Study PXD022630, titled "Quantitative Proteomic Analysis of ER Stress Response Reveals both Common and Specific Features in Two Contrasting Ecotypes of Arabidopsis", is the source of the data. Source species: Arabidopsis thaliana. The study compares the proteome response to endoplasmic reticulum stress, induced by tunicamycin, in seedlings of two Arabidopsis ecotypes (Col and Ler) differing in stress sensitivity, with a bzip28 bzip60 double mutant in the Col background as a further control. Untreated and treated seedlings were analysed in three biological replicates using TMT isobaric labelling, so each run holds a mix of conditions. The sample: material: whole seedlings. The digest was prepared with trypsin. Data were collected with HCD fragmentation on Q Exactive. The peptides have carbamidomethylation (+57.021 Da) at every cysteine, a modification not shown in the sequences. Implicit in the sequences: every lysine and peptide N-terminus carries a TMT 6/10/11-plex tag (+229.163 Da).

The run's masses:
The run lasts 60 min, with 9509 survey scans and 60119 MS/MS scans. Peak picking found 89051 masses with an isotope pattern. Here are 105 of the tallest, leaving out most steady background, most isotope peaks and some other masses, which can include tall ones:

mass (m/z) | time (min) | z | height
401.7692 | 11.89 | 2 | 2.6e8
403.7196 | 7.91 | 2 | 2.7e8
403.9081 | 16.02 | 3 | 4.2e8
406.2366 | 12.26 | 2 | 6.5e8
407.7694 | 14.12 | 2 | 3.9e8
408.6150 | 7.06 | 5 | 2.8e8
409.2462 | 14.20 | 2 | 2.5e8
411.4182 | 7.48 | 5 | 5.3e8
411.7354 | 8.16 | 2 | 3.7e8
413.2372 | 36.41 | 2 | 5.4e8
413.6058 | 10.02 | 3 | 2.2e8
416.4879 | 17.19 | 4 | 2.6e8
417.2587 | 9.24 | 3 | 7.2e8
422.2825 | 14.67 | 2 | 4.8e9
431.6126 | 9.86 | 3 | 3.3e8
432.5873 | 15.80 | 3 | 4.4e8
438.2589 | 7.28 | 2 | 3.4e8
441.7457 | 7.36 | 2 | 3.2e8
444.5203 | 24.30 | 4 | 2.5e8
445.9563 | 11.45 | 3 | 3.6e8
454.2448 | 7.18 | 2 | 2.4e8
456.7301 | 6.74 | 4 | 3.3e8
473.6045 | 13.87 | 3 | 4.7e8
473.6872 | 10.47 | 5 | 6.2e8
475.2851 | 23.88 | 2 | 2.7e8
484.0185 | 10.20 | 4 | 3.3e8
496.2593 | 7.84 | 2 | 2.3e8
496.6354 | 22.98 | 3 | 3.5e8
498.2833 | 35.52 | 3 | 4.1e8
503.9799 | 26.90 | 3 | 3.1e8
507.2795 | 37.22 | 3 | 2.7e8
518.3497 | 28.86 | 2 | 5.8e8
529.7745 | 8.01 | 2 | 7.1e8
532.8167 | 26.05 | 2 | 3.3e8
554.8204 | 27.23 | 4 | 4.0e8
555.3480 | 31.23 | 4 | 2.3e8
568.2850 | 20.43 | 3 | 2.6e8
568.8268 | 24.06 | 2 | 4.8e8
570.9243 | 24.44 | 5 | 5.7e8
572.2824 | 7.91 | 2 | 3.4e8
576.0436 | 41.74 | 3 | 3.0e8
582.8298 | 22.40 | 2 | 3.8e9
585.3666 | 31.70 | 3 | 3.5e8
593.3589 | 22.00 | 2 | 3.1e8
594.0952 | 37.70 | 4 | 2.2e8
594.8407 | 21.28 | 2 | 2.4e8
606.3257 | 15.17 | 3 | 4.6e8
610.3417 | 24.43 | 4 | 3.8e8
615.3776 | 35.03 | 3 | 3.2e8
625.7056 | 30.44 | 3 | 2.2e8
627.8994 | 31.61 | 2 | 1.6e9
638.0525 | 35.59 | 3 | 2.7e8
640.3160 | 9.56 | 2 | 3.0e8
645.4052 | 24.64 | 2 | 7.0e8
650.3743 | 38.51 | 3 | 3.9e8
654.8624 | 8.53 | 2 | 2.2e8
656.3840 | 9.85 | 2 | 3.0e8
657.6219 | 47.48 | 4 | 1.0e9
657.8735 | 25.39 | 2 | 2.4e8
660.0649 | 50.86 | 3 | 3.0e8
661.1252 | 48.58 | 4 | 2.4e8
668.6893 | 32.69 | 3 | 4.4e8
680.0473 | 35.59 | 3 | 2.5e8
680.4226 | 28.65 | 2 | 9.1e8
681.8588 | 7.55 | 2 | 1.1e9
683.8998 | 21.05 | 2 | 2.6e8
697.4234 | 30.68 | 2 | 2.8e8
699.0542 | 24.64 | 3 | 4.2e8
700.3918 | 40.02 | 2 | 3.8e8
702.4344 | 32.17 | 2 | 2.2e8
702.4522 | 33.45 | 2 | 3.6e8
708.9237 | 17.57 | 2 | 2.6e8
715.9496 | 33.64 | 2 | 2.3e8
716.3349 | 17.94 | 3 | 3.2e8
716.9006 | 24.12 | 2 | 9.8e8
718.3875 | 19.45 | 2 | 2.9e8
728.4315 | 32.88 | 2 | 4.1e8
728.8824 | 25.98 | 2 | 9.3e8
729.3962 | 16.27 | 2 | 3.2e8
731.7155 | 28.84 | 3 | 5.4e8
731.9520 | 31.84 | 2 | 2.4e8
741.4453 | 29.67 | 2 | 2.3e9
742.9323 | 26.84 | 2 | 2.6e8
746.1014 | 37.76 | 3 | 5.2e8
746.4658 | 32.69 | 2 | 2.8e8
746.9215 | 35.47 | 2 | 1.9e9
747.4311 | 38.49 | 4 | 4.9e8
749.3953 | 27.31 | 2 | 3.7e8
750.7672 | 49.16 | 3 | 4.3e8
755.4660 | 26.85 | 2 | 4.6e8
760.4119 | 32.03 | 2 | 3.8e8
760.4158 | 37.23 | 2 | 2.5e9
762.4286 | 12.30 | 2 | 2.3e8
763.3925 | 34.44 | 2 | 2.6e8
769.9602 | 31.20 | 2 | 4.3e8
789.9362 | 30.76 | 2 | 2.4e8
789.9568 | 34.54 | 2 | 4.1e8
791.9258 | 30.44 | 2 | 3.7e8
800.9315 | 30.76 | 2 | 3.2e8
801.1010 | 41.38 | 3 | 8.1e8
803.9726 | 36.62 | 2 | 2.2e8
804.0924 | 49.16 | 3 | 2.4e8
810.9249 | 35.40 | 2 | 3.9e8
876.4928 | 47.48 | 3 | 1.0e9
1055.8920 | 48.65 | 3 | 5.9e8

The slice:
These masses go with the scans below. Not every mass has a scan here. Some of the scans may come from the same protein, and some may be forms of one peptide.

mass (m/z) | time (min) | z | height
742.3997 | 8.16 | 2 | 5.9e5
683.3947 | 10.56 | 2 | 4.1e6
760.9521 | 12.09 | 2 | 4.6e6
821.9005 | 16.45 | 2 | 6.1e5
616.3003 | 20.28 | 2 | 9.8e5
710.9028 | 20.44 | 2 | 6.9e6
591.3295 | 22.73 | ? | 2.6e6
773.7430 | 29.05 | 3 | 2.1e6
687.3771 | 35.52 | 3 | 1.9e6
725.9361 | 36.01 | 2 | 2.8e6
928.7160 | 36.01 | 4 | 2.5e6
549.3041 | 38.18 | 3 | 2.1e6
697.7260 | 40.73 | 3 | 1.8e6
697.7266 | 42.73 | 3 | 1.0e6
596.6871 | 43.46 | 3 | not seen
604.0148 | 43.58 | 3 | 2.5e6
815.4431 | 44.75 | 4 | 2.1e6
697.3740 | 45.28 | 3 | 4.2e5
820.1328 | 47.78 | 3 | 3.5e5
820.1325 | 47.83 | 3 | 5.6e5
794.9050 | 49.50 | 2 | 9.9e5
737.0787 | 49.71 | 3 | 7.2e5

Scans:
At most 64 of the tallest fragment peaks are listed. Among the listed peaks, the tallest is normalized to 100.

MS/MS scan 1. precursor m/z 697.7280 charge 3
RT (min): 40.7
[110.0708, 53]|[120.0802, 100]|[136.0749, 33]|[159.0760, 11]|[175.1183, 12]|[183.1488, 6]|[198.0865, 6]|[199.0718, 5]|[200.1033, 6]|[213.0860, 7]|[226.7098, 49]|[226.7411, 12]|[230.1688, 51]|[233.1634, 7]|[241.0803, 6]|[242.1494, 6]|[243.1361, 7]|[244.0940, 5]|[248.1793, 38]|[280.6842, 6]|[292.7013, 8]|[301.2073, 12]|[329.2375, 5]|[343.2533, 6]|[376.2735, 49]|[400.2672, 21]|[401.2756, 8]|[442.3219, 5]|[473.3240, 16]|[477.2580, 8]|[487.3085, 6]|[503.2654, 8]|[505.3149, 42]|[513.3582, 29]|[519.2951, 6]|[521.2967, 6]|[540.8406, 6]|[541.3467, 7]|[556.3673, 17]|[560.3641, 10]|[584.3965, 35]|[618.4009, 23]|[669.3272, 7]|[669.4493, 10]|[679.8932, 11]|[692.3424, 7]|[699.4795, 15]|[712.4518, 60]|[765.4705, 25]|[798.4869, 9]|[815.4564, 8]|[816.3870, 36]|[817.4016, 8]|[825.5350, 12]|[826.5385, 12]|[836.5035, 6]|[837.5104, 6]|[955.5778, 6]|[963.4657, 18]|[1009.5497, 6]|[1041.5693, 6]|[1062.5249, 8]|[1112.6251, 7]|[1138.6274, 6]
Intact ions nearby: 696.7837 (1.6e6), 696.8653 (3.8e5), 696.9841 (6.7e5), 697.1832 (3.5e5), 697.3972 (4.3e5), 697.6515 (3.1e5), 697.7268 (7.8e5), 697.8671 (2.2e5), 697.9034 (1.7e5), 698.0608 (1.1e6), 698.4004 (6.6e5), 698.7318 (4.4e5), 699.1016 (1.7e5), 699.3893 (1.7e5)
Peak labels: 120.08 (imm F) | 200.10 (internal AQ) | 230.17 (cleaved tag) | 242.15 (internal QL) | 243.14 (internal LE) | 244.09 (internal GN[+0.9840]A) | 301.21 (b1+) | 376.27 (y1+) | 487.31 (y2-H2O+) | 505.31 (y2+) | 513.36 (b3+) | 584.40 (b4+) | 618.40 (y3+) | 712.45 (b5+) | 765.47 (y4+) | 825.54 (b6+) | 826.54 (b6+ 13C) | 836.50 (y5+) | 837.51 (y5+ 13C)
ID: AVIAQLEEGN[+0.9840]AFLEK (likely) / AVIAQLEEGNAFLEK picked at isotope +1 (long shot)
Either deamidation, or the instrument picked a heavier isotope.

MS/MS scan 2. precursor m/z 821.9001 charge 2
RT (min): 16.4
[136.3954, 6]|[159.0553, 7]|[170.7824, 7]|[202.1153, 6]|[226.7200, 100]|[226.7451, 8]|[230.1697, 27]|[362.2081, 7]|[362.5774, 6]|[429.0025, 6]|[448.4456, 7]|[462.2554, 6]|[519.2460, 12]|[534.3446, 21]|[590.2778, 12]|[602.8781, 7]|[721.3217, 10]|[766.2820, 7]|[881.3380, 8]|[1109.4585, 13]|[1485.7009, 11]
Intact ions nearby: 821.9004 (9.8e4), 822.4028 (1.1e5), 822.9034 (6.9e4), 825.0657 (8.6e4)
Peak labels: 230.17 (cleaved tag) | 362.21 (a1+) | 519.25 (b2+) | 534.34 (y3+) | 590.28 (b3+) | 721.32 (b4+) | 881.34 (b5+) | 1109.46 (b7+)
ID: CEAMCIDGTK (near certain)

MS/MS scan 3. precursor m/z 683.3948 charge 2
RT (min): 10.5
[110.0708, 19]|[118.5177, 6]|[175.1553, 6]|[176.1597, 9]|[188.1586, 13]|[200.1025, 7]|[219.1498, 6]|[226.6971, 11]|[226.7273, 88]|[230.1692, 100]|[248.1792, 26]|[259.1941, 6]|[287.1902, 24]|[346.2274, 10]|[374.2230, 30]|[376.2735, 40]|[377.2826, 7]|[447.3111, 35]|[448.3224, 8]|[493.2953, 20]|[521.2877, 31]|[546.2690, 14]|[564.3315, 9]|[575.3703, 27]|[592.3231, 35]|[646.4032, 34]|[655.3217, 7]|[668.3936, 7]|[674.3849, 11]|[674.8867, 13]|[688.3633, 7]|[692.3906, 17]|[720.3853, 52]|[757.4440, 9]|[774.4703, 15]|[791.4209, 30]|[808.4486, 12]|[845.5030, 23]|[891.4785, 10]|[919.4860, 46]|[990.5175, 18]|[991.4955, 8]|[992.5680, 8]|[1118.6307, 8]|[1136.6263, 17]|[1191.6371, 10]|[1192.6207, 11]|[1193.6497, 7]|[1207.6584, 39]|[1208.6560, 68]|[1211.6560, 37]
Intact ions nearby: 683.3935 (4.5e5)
Peak labels: 200.10 (internal AQ) | 230.17 (cleaved tag) | 259.19 (a1+) | 287.19 (b1+) | 346.23 (a2+) | 374.22 (b2+) | 376.27 (y1+) | 377.28 (y1+ 13C) | 447.31 (y2+) | 448.32 (y2+ 13C) | 493.30 (a3+) | 521.29 (b3+) | 564.33 (a4+) | 575.37 (y3+) | 592.32 (b4+) | 646.40 (y4+) | 674.38 (precursor-H2O++) | 674.89 (precursor-NH3++) | 692.39 (a5+) | 720.39 (b5+) | 757.44 (y5-NH3+) | 774.47 (y5+) | 791.42 (b6+) | 845.50 (y6+) | 891.48 (a7+) | 919.49 (b7+) | 990.52 (b8+) | 992.57 (y7+)
ID: GSFAQAQAK (near certain)

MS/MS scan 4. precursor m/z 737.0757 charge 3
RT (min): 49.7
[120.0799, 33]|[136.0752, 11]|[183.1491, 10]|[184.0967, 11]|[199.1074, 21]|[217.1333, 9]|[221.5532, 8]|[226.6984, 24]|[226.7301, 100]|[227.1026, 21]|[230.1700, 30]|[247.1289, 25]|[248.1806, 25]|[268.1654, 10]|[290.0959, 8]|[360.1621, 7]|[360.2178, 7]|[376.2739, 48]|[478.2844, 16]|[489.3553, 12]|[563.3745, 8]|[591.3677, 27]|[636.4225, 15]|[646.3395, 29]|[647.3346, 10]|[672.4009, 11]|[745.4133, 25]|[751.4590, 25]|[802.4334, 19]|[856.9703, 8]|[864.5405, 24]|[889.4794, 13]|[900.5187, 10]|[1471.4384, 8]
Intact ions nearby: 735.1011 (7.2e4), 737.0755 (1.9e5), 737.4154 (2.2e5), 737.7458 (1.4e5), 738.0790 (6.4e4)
Peak labels: 120.08 (imm F) | 230.17 (cleaved tag) | 376.27 (y1+) | 489.36 (y2+) | 636.42 (y3+) | 646.34 (b4+) | 647.33 (b4+ 13C) | 745.41 (b5+) | 751.46 (y4+) | 802.43 (b6+) | 864.54 (y5+) | 889.48 (b7+)
ID: EMGVVGSTQNILDFIK (near certain)

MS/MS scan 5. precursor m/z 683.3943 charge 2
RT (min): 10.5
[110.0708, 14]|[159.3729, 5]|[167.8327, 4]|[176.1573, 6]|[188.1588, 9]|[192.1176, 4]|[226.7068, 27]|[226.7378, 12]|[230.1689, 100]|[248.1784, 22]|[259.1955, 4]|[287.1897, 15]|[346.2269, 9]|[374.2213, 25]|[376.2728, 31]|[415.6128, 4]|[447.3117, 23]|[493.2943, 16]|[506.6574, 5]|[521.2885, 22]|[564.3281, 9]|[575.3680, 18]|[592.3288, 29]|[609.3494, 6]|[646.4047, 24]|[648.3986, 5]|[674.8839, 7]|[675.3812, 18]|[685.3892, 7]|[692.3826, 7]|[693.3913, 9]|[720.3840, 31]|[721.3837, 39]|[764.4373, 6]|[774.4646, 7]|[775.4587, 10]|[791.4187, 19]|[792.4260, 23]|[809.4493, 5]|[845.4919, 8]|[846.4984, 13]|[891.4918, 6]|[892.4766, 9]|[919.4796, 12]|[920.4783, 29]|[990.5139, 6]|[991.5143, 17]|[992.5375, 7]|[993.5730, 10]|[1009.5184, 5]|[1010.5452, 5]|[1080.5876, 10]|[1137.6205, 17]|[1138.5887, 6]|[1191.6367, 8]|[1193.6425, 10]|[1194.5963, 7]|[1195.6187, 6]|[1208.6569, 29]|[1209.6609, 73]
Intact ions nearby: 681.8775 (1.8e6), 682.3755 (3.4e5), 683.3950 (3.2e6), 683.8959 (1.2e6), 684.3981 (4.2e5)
Same precursor as scan 3 and at about the same time. Recurring here: scan 3's b7+, b8+, y1+, y2+, y3+, y4+, y5+ and y6+.
Peak labels: 230.17 (cleaved tag) | 259.20 (a1+) | 287.19 (b1+) | 346.23 (a2+) | 374.22 (b2+) | 376.27 (y1+) | 447.31 (y2+) | 493.29 (a3+) | 521.29 (b3+) | 564.33 (a4+) | 575.37 (y3+) | 592.33 (b4+) | 646.40 (y4+) | 674.88 (precursor-NH3++) | 692.38 (a5+) | 720.38 (b5+) | 774.46 (y5+) | 791.42 (b6+) | 845.49 (y6+) | 891.49 (a7+) | 919.48 (b7+) | 990.51 (b8+)
ID: GSFAQAQAK (near certain)

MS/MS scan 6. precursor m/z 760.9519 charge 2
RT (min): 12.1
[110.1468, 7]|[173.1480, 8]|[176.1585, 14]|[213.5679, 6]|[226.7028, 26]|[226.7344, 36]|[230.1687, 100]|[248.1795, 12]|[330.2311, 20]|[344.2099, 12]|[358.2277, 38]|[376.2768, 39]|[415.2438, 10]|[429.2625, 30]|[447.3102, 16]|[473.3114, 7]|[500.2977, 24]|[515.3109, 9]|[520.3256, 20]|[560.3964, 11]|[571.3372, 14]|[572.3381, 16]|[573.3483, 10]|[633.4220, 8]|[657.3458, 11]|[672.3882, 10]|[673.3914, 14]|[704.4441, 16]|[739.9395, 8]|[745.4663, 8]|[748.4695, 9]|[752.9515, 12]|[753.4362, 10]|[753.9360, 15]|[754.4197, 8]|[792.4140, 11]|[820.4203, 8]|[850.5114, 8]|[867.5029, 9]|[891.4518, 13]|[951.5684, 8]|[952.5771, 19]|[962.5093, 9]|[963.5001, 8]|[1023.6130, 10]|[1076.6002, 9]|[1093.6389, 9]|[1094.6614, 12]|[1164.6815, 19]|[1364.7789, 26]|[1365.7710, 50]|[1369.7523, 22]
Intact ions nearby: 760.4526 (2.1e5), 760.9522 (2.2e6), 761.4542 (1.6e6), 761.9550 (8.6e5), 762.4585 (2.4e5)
Peak labels: 230.17 (cleaved tag) | 330.23 (a1+) | 358.23 (b1+) | 376.28 (y1+) | 429.26 (b2+) | 447.31 (y2+) | 500.30 (b3+) | 560.40 (y3+) | 571.34 (b4+) | 573.35 (y10-H2O++) | 672.39 (b5+) | 748.47 (y5+)
ID: QAAATTTSLAK (near certain)

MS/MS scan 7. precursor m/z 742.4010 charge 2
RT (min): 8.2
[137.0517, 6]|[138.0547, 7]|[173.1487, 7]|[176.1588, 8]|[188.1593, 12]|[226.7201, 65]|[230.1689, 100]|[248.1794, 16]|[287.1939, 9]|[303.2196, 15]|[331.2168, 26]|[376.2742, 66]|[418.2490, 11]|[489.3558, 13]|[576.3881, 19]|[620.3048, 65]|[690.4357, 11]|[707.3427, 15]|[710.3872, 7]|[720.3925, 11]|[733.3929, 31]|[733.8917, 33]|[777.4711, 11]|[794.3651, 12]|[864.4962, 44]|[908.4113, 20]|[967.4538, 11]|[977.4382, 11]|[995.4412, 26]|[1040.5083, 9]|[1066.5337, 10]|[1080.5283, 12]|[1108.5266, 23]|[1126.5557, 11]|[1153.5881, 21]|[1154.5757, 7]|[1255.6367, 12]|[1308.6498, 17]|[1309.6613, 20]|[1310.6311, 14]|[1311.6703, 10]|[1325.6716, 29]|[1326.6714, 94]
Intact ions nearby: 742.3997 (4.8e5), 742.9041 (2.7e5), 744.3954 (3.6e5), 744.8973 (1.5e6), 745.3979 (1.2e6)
Peak labels: 230.17 (cleaved tag) | 303.22 (a1+) | 331.22 (b1+) | 376.27 (y1+) | 418.25 (b2+) | 489.36 (y2+) | 576.39 (y3+) | 620.30 (b4+) | 690.44 (y4+) | 707.34 (b5+) | 733.39 (precursor-H2O++) | 733.89 (precursor-NH3++) | 777.47 (y5+) | 794.37 (b6+) | 864.50 (y6+) | 908.41 (b7+) | 967.45 (a8+) | 977.44 (b8-H2O+) | 995.44 (b8+) | 1080.53 (a9+) | 1108.53 (b9+) | 1153.59 (y9+) | 1154.58 (y9+ 13C)
ID: TSSDSSNSIK (near certain)

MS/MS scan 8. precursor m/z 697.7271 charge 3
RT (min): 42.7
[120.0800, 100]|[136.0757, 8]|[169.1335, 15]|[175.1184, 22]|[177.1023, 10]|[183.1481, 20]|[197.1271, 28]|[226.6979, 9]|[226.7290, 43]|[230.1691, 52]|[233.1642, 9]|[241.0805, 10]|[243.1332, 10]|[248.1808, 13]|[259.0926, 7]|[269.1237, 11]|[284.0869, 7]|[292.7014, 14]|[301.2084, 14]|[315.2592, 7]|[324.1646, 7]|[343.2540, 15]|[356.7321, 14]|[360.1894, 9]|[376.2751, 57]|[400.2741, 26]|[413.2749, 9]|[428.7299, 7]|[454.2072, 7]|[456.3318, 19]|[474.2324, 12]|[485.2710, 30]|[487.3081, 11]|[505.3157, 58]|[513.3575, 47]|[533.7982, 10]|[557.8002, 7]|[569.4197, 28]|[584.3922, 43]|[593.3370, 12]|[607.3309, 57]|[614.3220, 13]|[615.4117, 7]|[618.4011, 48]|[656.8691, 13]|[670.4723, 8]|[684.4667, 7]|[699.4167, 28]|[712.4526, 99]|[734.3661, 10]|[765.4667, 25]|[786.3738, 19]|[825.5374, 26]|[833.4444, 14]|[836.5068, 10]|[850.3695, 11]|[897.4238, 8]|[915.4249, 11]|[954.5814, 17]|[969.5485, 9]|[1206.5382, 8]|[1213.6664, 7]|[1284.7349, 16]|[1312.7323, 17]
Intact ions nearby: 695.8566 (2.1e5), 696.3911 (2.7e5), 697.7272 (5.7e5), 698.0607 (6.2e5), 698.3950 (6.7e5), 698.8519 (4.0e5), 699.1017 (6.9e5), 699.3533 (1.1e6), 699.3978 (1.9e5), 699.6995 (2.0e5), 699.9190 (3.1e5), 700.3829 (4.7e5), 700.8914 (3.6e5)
Peak labels: 120.08 (imm F) | 230.17 (cleaved tag) | 241.08 (internal EE-H2O) | 243.13 (internal LE) | 259.09 (internal EE) | 301.21 (b1+) | 376.28 (y1+) | 400.27 (b2+) | 487.31 (y2-H2O+) | 505.32 (y2+) | 513.36 (b3+) | 584.39 (b4+) | 618.40 (y3+) | 684.47 (a5+) | 712.45 (b5+) | 765.47 (y4+) | 825.54 (b6+) | 836.51 (y5+) | 954.58 (b7+)
ID: AVIAQLEEGN[+0.9840]AFLEK (very likely)

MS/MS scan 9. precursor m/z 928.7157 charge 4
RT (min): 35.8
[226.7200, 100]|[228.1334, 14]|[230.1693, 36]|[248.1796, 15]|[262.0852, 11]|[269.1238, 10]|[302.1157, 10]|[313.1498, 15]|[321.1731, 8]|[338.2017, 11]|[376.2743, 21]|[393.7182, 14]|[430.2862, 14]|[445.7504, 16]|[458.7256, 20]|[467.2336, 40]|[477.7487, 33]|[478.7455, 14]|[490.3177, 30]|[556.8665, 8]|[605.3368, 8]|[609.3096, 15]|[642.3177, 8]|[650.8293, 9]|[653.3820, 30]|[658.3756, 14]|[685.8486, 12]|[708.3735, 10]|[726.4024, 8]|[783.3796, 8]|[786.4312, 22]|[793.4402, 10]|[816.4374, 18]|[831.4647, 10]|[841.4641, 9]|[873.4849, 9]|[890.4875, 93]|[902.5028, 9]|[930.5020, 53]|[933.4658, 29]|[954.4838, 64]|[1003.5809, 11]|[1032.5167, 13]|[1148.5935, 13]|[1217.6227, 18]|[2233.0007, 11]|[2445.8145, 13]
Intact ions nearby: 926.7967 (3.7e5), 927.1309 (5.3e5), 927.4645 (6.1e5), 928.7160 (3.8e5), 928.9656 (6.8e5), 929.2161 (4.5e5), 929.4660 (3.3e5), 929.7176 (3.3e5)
Peak labels: none
ID: unknown

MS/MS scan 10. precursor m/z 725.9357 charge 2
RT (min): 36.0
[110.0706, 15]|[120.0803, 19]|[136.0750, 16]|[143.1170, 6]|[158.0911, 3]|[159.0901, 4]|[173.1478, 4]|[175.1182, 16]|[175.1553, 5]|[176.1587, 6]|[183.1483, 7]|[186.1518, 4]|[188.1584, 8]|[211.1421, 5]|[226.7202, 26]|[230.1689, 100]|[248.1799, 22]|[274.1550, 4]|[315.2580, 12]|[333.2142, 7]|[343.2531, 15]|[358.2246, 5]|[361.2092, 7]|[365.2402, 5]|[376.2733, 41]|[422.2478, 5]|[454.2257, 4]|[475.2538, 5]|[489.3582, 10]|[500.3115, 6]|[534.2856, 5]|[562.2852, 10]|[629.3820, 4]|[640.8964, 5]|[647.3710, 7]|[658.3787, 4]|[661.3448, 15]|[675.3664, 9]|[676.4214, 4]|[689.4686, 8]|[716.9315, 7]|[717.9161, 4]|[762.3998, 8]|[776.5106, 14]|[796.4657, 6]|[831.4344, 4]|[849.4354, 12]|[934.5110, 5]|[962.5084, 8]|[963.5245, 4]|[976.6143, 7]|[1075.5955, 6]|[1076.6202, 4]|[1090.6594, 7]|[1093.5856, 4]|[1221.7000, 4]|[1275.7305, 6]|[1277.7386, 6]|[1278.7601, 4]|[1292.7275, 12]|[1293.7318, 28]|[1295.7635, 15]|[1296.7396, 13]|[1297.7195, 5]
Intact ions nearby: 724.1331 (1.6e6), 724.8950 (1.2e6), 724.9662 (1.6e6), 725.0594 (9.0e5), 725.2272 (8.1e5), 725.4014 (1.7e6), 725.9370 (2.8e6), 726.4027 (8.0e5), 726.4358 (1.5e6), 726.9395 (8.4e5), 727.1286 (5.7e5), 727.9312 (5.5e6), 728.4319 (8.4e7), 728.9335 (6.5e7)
Peak labels: 230.17 (cleaved tag) | 333.21 (a1+) | 361.21 (b1+) | 376.27 (y1+) | 475.25 (b2+) | 489.36 (y2+) | 534.29 (a3+) | 562.29 (b3+) | 647.37 (a4+) | 675.37 (b4+) | 689.47 (y4+) | 716.93 (precursor-H2O++) | 762.40 (b5+) | 776.51 (y5+) | 831.43 (b6-H2O+) | 849.44 (b6+) | 934.51 (a7+) | 962.51 (b7+) | 963.52 (b7+ 13C) | 976.61 (y7+) | 1075.60 (b8+) | 1090.66 (y8+)
ID: MNSLSSLLK (near certain)

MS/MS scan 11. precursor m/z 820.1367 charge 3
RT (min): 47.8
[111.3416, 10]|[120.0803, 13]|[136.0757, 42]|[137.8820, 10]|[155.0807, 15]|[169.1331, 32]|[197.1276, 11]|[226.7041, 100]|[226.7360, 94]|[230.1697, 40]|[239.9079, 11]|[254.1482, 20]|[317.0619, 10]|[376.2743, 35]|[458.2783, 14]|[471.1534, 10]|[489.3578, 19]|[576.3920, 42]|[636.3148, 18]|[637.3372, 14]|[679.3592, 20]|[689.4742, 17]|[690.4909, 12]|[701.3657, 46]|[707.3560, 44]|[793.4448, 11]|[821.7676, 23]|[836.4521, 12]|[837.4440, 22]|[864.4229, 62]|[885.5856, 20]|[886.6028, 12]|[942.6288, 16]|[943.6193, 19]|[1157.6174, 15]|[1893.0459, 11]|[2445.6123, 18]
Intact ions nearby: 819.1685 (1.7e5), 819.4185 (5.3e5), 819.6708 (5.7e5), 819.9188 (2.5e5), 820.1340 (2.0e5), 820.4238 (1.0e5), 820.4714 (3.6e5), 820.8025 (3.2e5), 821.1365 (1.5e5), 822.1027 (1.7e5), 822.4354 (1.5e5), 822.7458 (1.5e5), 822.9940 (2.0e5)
Peak labels: 136.08 (imm Y) | 230.17 (cleaved tag) | 254.15 (internal PVG) | 376.27 (y1+) | 458.28 (b2+) | 489.36 (y2+) | 576.39 (y3+) | 689.47 (y4+) | 701.37 (b4+) | 864.42 (b5+) | 885.59 (y6+) | 886.60 (y6+ 13C) | 942.63 (y7+) | 943.62 (y7+ 13C) | 1157.62 (b8+)
ID: LDENYPPVYPVGPVLSLK (near certain)

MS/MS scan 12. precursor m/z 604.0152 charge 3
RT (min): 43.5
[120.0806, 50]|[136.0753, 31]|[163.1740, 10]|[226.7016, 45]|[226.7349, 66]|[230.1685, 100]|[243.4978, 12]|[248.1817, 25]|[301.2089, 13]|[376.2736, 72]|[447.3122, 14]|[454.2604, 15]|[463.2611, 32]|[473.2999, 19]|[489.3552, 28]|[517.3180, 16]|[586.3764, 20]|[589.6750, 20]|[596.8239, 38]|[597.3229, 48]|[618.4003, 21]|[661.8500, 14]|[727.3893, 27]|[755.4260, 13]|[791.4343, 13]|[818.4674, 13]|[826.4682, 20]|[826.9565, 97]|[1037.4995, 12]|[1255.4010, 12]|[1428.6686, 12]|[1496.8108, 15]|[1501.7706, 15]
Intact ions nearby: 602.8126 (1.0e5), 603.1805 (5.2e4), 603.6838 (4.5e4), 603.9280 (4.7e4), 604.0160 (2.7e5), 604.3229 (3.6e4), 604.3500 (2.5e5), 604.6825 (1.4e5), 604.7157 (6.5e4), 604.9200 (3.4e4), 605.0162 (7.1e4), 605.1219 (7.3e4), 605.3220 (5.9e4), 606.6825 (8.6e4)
Peak labels: 230.17 (cleaved tag) | 301.21 (b1+) | 376.27 (y1+) | 454.26 (y6-H2O++) | 463.26 (y6++) | 473.30 (b3+) | 489.36 (y2+) | 586.38 (b4+) | 618.40 (y3+) | 755.43 (y4+) | 826.47 (y5+) | 1037.50 (y7-NH3+)
ID: ATAIIGEVADELK plus a sodium ion in place of a proton (+21.982 Da), site not determined (very likely)

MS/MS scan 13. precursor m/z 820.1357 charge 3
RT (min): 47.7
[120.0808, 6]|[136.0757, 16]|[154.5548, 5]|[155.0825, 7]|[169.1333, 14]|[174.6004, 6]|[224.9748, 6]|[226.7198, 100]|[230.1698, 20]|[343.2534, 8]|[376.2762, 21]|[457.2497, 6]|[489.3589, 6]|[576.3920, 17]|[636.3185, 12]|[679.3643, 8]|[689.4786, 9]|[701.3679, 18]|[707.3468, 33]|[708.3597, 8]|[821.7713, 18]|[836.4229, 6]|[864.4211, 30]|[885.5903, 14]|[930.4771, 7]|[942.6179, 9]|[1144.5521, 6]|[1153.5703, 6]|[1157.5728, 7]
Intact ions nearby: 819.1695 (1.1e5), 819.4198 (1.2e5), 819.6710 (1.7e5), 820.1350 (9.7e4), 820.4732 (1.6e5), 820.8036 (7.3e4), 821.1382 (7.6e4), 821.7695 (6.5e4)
The same precursor as scan 11 and at about the same time. Shared peaks include scan 11's b4+, b5+, y1+, y2+, y3+, y4+, y6+ and y7+.
Peak labels: 136.08 (imm Y) | 230.17 (cleaved tag) | 343.25 (b1+) | 376.28 (y1+) | 457.25 (internal YPPV) | 489.36 (y2+) | 576.39 (y3+) | 689.48 (y4+) | 701.37 (b4+) | 836.42 (a5+) | 864.42 (b5+) | 885.59 (y6+) | 942.62 (y7+)
ID: LDENYPPVYPVGPVLSLK (near certain)

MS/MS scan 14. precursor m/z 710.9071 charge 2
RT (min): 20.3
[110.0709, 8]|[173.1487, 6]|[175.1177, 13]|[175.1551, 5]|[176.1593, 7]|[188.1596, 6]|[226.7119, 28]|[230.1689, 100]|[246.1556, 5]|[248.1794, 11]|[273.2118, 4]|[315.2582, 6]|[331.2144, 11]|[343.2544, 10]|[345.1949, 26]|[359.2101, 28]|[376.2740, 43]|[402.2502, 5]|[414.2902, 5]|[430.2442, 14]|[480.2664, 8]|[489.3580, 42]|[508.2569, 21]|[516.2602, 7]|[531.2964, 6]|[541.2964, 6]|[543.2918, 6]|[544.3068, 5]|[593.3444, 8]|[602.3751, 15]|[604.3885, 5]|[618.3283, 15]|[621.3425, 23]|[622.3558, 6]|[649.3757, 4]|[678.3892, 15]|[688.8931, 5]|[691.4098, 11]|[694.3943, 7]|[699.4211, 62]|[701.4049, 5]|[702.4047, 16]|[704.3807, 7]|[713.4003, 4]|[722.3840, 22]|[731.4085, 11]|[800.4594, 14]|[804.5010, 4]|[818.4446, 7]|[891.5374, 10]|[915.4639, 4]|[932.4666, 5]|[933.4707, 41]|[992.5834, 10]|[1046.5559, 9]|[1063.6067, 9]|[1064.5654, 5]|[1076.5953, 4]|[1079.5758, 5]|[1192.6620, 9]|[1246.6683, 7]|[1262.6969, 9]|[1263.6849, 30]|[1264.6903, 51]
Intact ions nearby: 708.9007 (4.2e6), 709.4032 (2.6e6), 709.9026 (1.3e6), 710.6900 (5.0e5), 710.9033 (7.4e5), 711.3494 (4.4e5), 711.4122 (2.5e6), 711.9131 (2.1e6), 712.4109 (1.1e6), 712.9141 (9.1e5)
Peak labels: 230.17 (cleaved tag) | 345.19 (b1+) | 376.27 (y1+) | 480.27 (a2+) | 508.26 (b2+) | 593.34 (a3+) | 602.38 (y3+) | 621.34 (b3+) | 622.36 (b3+ 13C) | 694.39 (a4+) | 699.42 (y4+) | 702.40 (precursor-NH3++) | 704.38 (b4-H2O+) | 722.38 (b4+) | 800.46 (y5+) | 1076.60 (y7+)
ID: DYLTPPEK (very likely)

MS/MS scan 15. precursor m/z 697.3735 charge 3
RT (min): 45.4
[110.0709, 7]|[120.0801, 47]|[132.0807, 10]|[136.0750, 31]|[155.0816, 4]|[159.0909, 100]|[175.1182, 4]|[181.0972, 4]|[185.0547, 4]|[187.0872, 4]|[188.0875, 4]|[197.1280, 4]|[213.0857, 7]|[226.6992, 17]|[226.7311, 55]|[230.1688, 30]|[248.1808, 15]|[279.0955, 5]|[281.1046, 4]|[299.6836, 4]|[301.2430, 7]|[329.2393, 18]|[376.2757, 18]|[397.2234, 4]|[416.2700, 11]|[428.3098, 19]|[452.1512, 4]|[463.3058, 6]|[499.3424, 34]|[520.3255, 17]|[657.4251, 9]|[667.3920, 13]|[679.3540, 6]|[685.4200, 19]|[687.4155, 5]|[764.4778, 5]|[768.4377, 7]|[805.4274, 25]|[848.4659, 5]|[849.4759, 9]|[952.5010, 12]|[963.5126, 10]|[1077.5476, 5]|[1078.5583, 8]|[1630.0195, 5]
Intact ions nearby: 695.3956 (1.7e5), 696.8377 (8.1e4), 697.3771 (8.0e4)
Peak labels: 120.08 (imm F) | 136.08 (imm Y) | 230.17 (cleaved tag) | 376.28 (y1+) | 416.27 (b2+) | 463.31 (y2+) | 520.33 (y3+) | 667.39 (y4+) | 768.44 (y5+) | 805.43 (b5+) | 952.50 (b6+)
ID: SVPYEFLQETFGSK (near certain)

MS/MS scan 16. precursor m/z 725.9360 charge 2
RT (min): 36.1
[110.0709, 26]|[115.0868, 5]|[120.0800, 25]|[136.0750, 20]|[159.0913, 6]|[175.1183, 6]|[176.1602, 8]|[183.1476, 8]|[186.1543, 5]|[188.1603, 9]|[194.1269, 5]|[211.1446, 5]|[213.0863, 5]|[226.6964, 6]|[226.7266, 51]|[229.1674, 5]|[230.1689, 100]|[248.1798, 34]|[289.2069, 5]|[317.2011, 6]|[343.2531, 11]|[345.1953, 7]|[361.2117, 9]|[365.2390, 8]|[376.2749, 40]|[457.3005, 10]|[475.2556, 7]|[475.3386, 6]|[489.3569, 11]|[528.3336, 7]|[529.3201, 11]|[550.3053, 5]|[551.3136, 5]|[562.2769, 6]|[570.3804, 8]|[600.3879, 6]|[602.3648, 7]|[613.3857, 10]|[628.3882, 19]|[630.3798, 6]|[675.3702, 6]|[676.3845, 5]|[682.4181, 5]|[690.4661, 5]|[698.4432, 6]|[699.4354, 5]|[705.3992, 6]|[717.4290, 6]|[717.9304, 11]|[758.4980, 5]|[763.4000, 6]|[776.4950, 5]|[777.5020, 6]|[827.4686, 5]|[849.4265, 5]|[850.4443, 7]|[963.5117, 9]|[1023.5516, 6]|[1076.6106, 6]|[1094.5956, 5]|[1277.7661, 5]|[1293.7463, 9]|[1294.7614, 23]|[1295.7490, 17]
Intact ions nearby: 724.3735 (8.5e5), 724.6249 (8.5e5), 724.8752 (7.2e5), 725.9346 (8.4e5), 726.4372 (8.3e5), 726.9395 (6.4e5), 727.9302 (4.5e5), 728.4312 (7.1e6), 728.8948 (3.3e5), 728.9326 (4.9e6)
Same precursor as scan 10 and at about the same time. Shared peaks include scan 10's b1+, b2+, b3+, b4+, b6+, y1+, y2+ and y5+.
Peak labels: 230.17 (cleaved tag) | 361.21 (b1+) | 376.27 (y1+) | 475.26 (b2+) | 489.36 (y2+) | 562.28 (b3+) | 675.37 (b4+) | 676.38 (b4+ 13C) | 717.43 (precursor-NH3++) | 758.50 (y5-H2O+) | 776.50 (y5+) | 849.43 (b6+)
ID: MNSLSSLLK (very likely)

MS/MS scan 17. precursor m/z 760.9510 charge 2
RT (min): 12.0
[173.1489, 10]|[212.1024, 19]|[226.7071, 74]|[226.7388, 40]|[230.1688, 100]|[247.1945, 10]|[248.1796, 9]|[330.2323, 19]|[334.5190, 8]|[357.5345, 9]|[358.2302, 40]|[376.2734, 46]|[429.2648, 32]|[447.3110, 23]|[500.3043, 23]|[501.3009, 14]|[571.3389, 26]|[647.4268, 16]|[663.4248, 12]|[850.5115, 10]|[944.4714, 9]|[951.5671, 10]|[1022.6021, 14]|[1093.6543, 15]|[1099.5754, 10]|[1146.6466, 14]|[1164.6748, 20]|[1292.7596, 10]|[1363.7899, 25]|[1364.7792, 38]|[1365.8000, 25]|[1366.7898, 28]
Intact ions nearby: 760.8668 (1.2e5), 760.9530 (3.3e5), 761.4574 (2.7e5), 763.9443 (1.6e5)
Same precursor as scan 6 and at about the same time. Recurring here: scan 6's b1+, b2+, b3+, b4+, y1+ and y2+.
Peak labels: 230.17 (cleaved tag) | 330.23 (a1+) | 358.23 (b1+) | 376.27 (y1+) | 429.26 (b2+) | 447.31 (y2+) | 500.30 (b3+) | 501.30 (b3+ 13C) | 571.34 (b4+) | 647.43 (y4+) | 1146.65 (y10-NH3+)
ID: QAAATTTSLAK (near certain)

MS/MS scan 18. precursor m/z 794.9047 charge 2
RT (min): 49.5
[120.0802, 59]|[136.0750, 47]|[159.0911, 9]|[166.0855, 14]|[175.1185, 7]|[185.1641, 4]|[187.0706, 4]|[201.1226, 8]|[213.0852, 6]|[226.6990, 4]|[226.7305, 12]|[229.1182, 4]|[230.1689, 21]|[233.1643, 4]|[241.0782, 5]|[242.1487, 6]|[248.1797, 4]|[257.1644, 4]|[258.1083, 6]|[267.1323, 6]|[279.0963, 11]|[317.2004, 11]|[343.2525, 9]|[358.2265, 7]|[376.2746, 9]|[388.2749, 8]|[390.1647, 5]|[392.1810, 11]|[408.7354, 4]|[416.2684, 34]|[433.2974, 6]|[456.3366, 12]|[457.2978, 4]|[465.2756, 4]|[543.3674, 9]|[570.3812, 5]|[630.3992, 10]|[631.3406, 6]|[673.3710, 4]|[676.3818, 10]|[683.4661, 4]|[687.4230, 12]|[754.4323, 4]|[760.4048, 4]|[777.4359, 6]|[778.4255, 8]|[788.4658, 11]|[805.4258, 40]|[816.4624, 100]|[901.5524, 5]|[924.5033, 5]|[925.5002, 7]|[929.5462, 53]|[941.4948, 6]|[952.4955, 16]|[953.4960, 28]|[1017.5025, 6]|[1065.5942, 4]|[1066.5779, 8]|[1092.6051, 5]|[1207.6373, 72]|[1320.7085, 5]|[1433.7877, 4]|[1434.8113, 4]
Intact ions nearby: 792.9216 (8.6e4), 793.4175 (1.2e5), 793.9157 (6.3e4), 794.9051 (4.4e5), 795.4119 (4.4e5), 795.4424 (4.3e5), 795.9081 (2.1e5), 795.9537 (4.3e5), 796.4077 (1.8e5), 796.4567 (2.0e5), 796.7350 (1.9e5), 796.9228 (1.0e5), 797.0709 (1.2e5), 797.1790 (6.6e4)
Against scan 15, this peptide measures about 501.30 Da lighter. Recurring here: that scan's b2+, b5+ and b6+. Moved by the same mass: scan 15's y4+ to 166.09 (y1+ here), y5+ to 267.13 (y2+ here).
Peak labels: 120.08 (imm F) | 136.08 (imm Y) | 166.09 (y1+) | 230.17 (cleaved tag) | 267.13 (y2+) | 317.20 (b1+) | 388.27 (a2+) | 390.16 (internal PYE) | 416.27 (b2+) | 676.38 (b4+) | 777.44 (a5+) | 805.43 (b5+) | 924.50 (a6+) | 952.50 (b6+)
ID: SVPYEFLQETF (near certain)

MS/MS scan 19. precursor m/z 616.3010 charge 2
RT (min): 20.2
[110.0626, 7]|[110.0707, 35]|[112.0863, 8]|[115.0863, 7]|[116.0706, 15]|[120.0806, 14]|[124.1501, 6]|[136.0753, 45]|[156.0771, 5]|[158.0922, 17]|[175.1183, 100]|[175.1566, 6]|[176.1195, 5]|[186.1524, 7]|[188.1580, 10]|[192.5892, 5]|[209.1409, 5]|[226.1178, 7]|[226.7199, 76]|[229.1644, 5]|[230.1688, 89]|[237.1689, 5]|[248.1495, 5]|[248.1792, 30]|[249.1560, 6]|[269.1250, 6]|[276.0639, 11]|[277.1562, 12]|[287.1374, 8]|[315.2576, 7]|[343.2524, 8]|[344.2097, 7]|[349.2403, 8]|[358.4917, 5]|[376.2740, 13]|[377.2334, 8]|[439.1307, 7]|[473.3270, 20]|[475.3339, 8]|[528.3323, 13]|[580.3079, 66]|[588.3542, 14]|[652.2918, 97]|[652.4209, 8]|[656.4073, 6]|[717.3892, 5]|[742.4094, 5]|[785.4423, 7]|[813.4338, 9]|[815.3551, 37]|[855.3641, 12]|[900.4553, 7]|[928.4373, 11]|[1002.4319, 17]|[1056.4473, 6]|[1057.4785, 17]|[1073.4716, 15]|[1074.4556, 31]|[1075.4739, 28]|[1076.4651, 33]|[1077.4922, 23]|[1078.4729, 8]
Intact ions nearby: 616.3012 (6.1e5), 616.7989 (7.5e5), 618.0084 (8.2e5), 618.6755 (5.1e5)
Peak labels: 112.09 (imm R-NH3) | 120.08 (imm F) | 136.08 (imm Y) | 158.09 (y1-NH3+) | 175.12 (y1+) | 176.12 (y1+ 13C) | 230.17 (cleaved tag) | 287.14 (y2-NH3+) | 349.24 (a1+) | 377.23 (b1+) | 439.13 (internal CDY) | 580.31 (y4+) | 652.29 (b3+) | 815.36 (b4+) | 855.36 (y6+) | 900.46 (a5+) | 928.44 (b5+) | 1057.48 (b6+)
ID: FCDYIER (likely)

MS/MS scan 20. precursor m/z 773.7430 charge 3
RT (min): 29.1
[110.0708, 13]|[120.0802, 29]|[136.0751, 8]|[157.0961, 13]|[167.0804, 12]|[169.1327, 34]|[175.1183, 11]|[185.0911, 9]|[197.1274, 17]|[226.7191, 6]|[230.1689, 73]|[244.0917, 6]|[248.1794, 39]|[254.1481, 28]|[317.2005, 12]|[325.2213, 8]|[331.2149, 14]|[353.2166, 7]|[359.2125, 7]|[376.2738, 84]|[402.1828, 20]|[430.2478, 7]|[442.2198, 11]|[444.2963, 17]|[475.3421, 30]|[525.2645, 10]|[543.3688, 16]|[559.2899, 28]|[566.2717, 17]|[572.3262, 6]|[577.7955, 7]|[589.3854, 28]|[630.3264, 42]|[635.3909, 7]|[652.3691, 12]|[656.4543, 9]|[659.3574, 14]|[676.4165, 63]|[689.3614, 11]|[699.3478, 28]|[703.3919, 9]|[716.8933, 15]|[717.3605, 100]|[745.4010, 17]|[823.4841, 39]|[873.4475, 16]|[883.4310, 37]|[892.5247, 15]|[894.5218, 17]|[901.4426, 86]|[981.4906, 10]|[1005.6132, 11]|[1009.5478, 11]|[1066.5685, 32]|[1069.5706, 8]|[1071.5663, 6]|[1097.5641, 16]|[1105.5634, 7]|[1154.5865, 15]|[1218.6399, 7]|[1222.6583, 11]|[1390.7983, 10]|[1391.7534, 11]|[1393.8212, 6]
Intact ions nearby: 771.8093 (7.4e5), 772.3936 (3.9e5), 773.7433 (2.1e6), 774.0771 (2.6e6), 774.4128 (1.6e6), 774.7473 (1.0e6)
Peak labels: 120.08 (imm F) | 157.10 (internal VG) | 167.08 (internal SP-H2O) | 169.13 (internal PV-CO) | 185.09 (internal SP) | 197.13 (internal PV) | 230.17 (cleaved tag) | 244.09 (internal GDA) | 254.15 (internal PVG) | 331.21 (a1+) | 353.22 (internal PVGV) | 359.21 (b1+) | 376.27 (y1+) | 430.25 (b2+) | 475.34 (y2+) | 525.26 (internal PVGVGD) | 559.29 (b3+) | 589.39 (y3+) | 630.33 (b4+) | 676.42 (y4+) | 689.36 (a5+) | 699.35 (b5-H2O+) | 717.36 (b5+) | 823.48 (y5+) | 873.45 (a7+) | 883.43 (b7-H2O+) | 894.52 (y6+) | 901.44 (b7+) | 1009.55 (y7+) | 1066.57 (y8+) | 1069.57 (a9+) | 1097.56 (b9+) | 1154.59 (b10+) | 1222.66 (y10+)
ID: EAEASPSPVGVGDAFSNVK (near certain)

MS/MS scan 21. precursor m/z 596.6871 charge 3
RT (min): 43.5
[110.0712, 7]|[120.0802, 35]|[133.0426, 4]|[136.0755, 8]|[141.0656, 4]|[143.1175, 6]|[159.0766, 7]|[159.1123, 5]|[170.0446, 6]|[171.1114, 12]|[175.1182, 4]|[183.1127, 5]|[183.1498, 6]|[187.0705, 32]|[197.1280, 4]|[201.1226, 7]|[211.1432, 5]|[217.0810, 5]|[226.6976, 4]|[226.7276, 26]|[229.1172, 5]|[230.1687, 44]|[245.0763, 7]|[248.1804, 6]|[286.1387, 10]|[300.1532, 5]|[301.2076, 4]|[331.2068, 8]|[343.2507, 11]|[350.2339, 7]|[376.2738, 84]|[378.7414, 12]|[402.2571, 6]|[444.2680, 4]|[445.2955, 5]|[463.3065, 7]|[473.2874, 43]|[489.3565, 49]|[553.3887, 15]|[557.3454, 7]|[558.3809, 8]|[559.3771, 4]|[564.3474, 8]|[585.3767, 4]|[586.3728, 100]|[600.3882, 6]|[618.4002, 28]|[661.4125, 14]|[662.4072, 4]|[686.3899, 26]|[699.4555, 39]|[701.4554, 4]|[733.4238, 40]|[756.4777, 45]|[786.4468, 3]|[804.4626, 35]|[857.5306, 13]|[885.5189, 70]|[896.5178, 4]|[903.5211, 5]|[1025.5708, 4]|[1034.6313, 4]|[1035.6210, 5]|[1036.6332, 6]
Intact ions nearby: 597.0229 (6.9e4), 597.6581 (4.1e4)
Relative to scan 12, the neutral mass is about 21.98 Da lighter. Shared peaks include scan 12's b1+, b4+, y1+, y2+ and y3+.
Peak labels: 143.12 (internal IG-CO) | 159.08 (internal GE-CO) | 171.11 (internal IG) | 187.07 (internal GE) | 201.12 (internal EV-CO) | 217.08 (internal DE-CO) | 229.12 (internal EV) | 230.17 (cleaved tag) | 245.08 (internal DE) | 286.14 (internal GEV) | 300.15 (internal IGE) | 301.21 (b1+) | 376.27 (y1+) | 402.26 (b2+) | 445.30 (a3+) | 473.29 (b3+) | 489.36 (y2+) | 558.38 (a4+) | 559.38 (a4+ 13C) | 586.37 (b4+) | 600.39 (y3-H2O+) | 618.40 (y3+) | 699.46 (b5+) | 733.42 (y4+) | 756.48 (b6+) | 786.45 (y5-H2O+) | 804.46 (y5+) | 857.53 (a7+) | 885.52 (b7+) | 903.52 (y6+)
ID: ATAIIGEVADELK (near certain)

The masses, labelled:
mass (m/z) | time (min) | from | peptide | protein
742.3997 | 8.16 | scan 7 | TSSDSSNSIK | QS
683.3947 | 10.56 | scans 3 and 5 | GSFAQAQAK | QS
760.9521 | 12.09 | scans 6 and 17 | QAAATTTSLAK | UspA domain-containing protein (A0A178UCV0)
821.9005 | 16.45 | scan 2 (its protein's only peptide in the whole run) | CEAMCIDGTK | Eukaryotic translation initiation factor 4C (A0A178VW73) (rests on one peptide)
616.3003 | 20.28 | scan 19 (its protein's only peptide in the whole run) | FCDYIER (uncertain) | UGT79B9, if the peptide is right (rests on one peptide)
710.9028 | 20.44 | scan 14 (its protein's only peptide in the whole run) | DYLTPPEK | Translation initiation factor eIF2B subunit delta (A0A178UHI6) (rests on one peptide)
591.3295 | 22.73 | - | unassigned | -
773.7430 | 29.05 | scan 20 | EAEASPSPVGVGDAFSNVK | UspA domain-containing protein (A0A178UCV0)
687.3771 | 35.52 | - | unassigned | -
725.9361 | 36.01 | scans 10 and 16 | MNSLSSLLK | QS
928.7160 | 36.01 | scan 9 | unassigned | -
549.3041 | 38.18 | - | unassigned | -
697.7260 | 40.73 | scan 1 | AVIAQLEEGN[+0.9840]AFLEK (uncertain) | GSTU17
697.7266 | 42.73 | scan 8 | AVIAQLEEGN[+0.9840]AFLEK | GSTU17
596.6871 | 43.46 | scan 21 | ATAIIGEVADELK | UspA domain-containing protein (A0A178UCV0)
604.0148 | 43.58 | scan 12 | ATAIIGEVADELK with a sodium ion in place of a proton (+21.982 Da); the site is not settled | UspA domain-containing protein (A0A178UCV0)
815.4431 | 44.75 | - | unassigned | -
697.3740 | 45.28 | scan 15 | SVPYEFLQETFGSK | GSTU17
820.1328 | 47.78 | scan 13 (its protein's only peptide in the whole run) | LDENYPPVYPVGPVLSLK | UGT71C3 (rests on one peptide)
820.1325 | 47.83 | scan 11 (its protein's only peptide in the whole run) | LDENYPPVYPVGPVLSLK | UGT71C3 (rests on one peptide)
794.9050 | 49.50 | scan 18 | SVPYEFLQETF | GSTU17
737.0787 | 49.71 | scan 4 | EMGVVGSTQNILDFIK | QS

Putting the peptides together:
- Scans 1, 8, 15 and 18: 3 peptides of Glutathione S-transferase U17 (GSTU17, Q9FUS8). These scans cover residues 28-41 and 126-140 of its 227 residues.
- Scans 3, 4, 5, 7, 10 and 16: 4 peptides of Quinolinate synthase, chloroplastic (QS, Q9FGS4). These scans cover residues 246-254, 528-543, 604-613 and 645-653 of its 718 residues.
- Scans 6, 12, 17, 20 and 21: 3 peptides of UspA domain-containing protein (AXX17_At5g66020, A0A178UCV0). These scans cover residues 66-84, 103-113 and 166-178 of its 212 residues.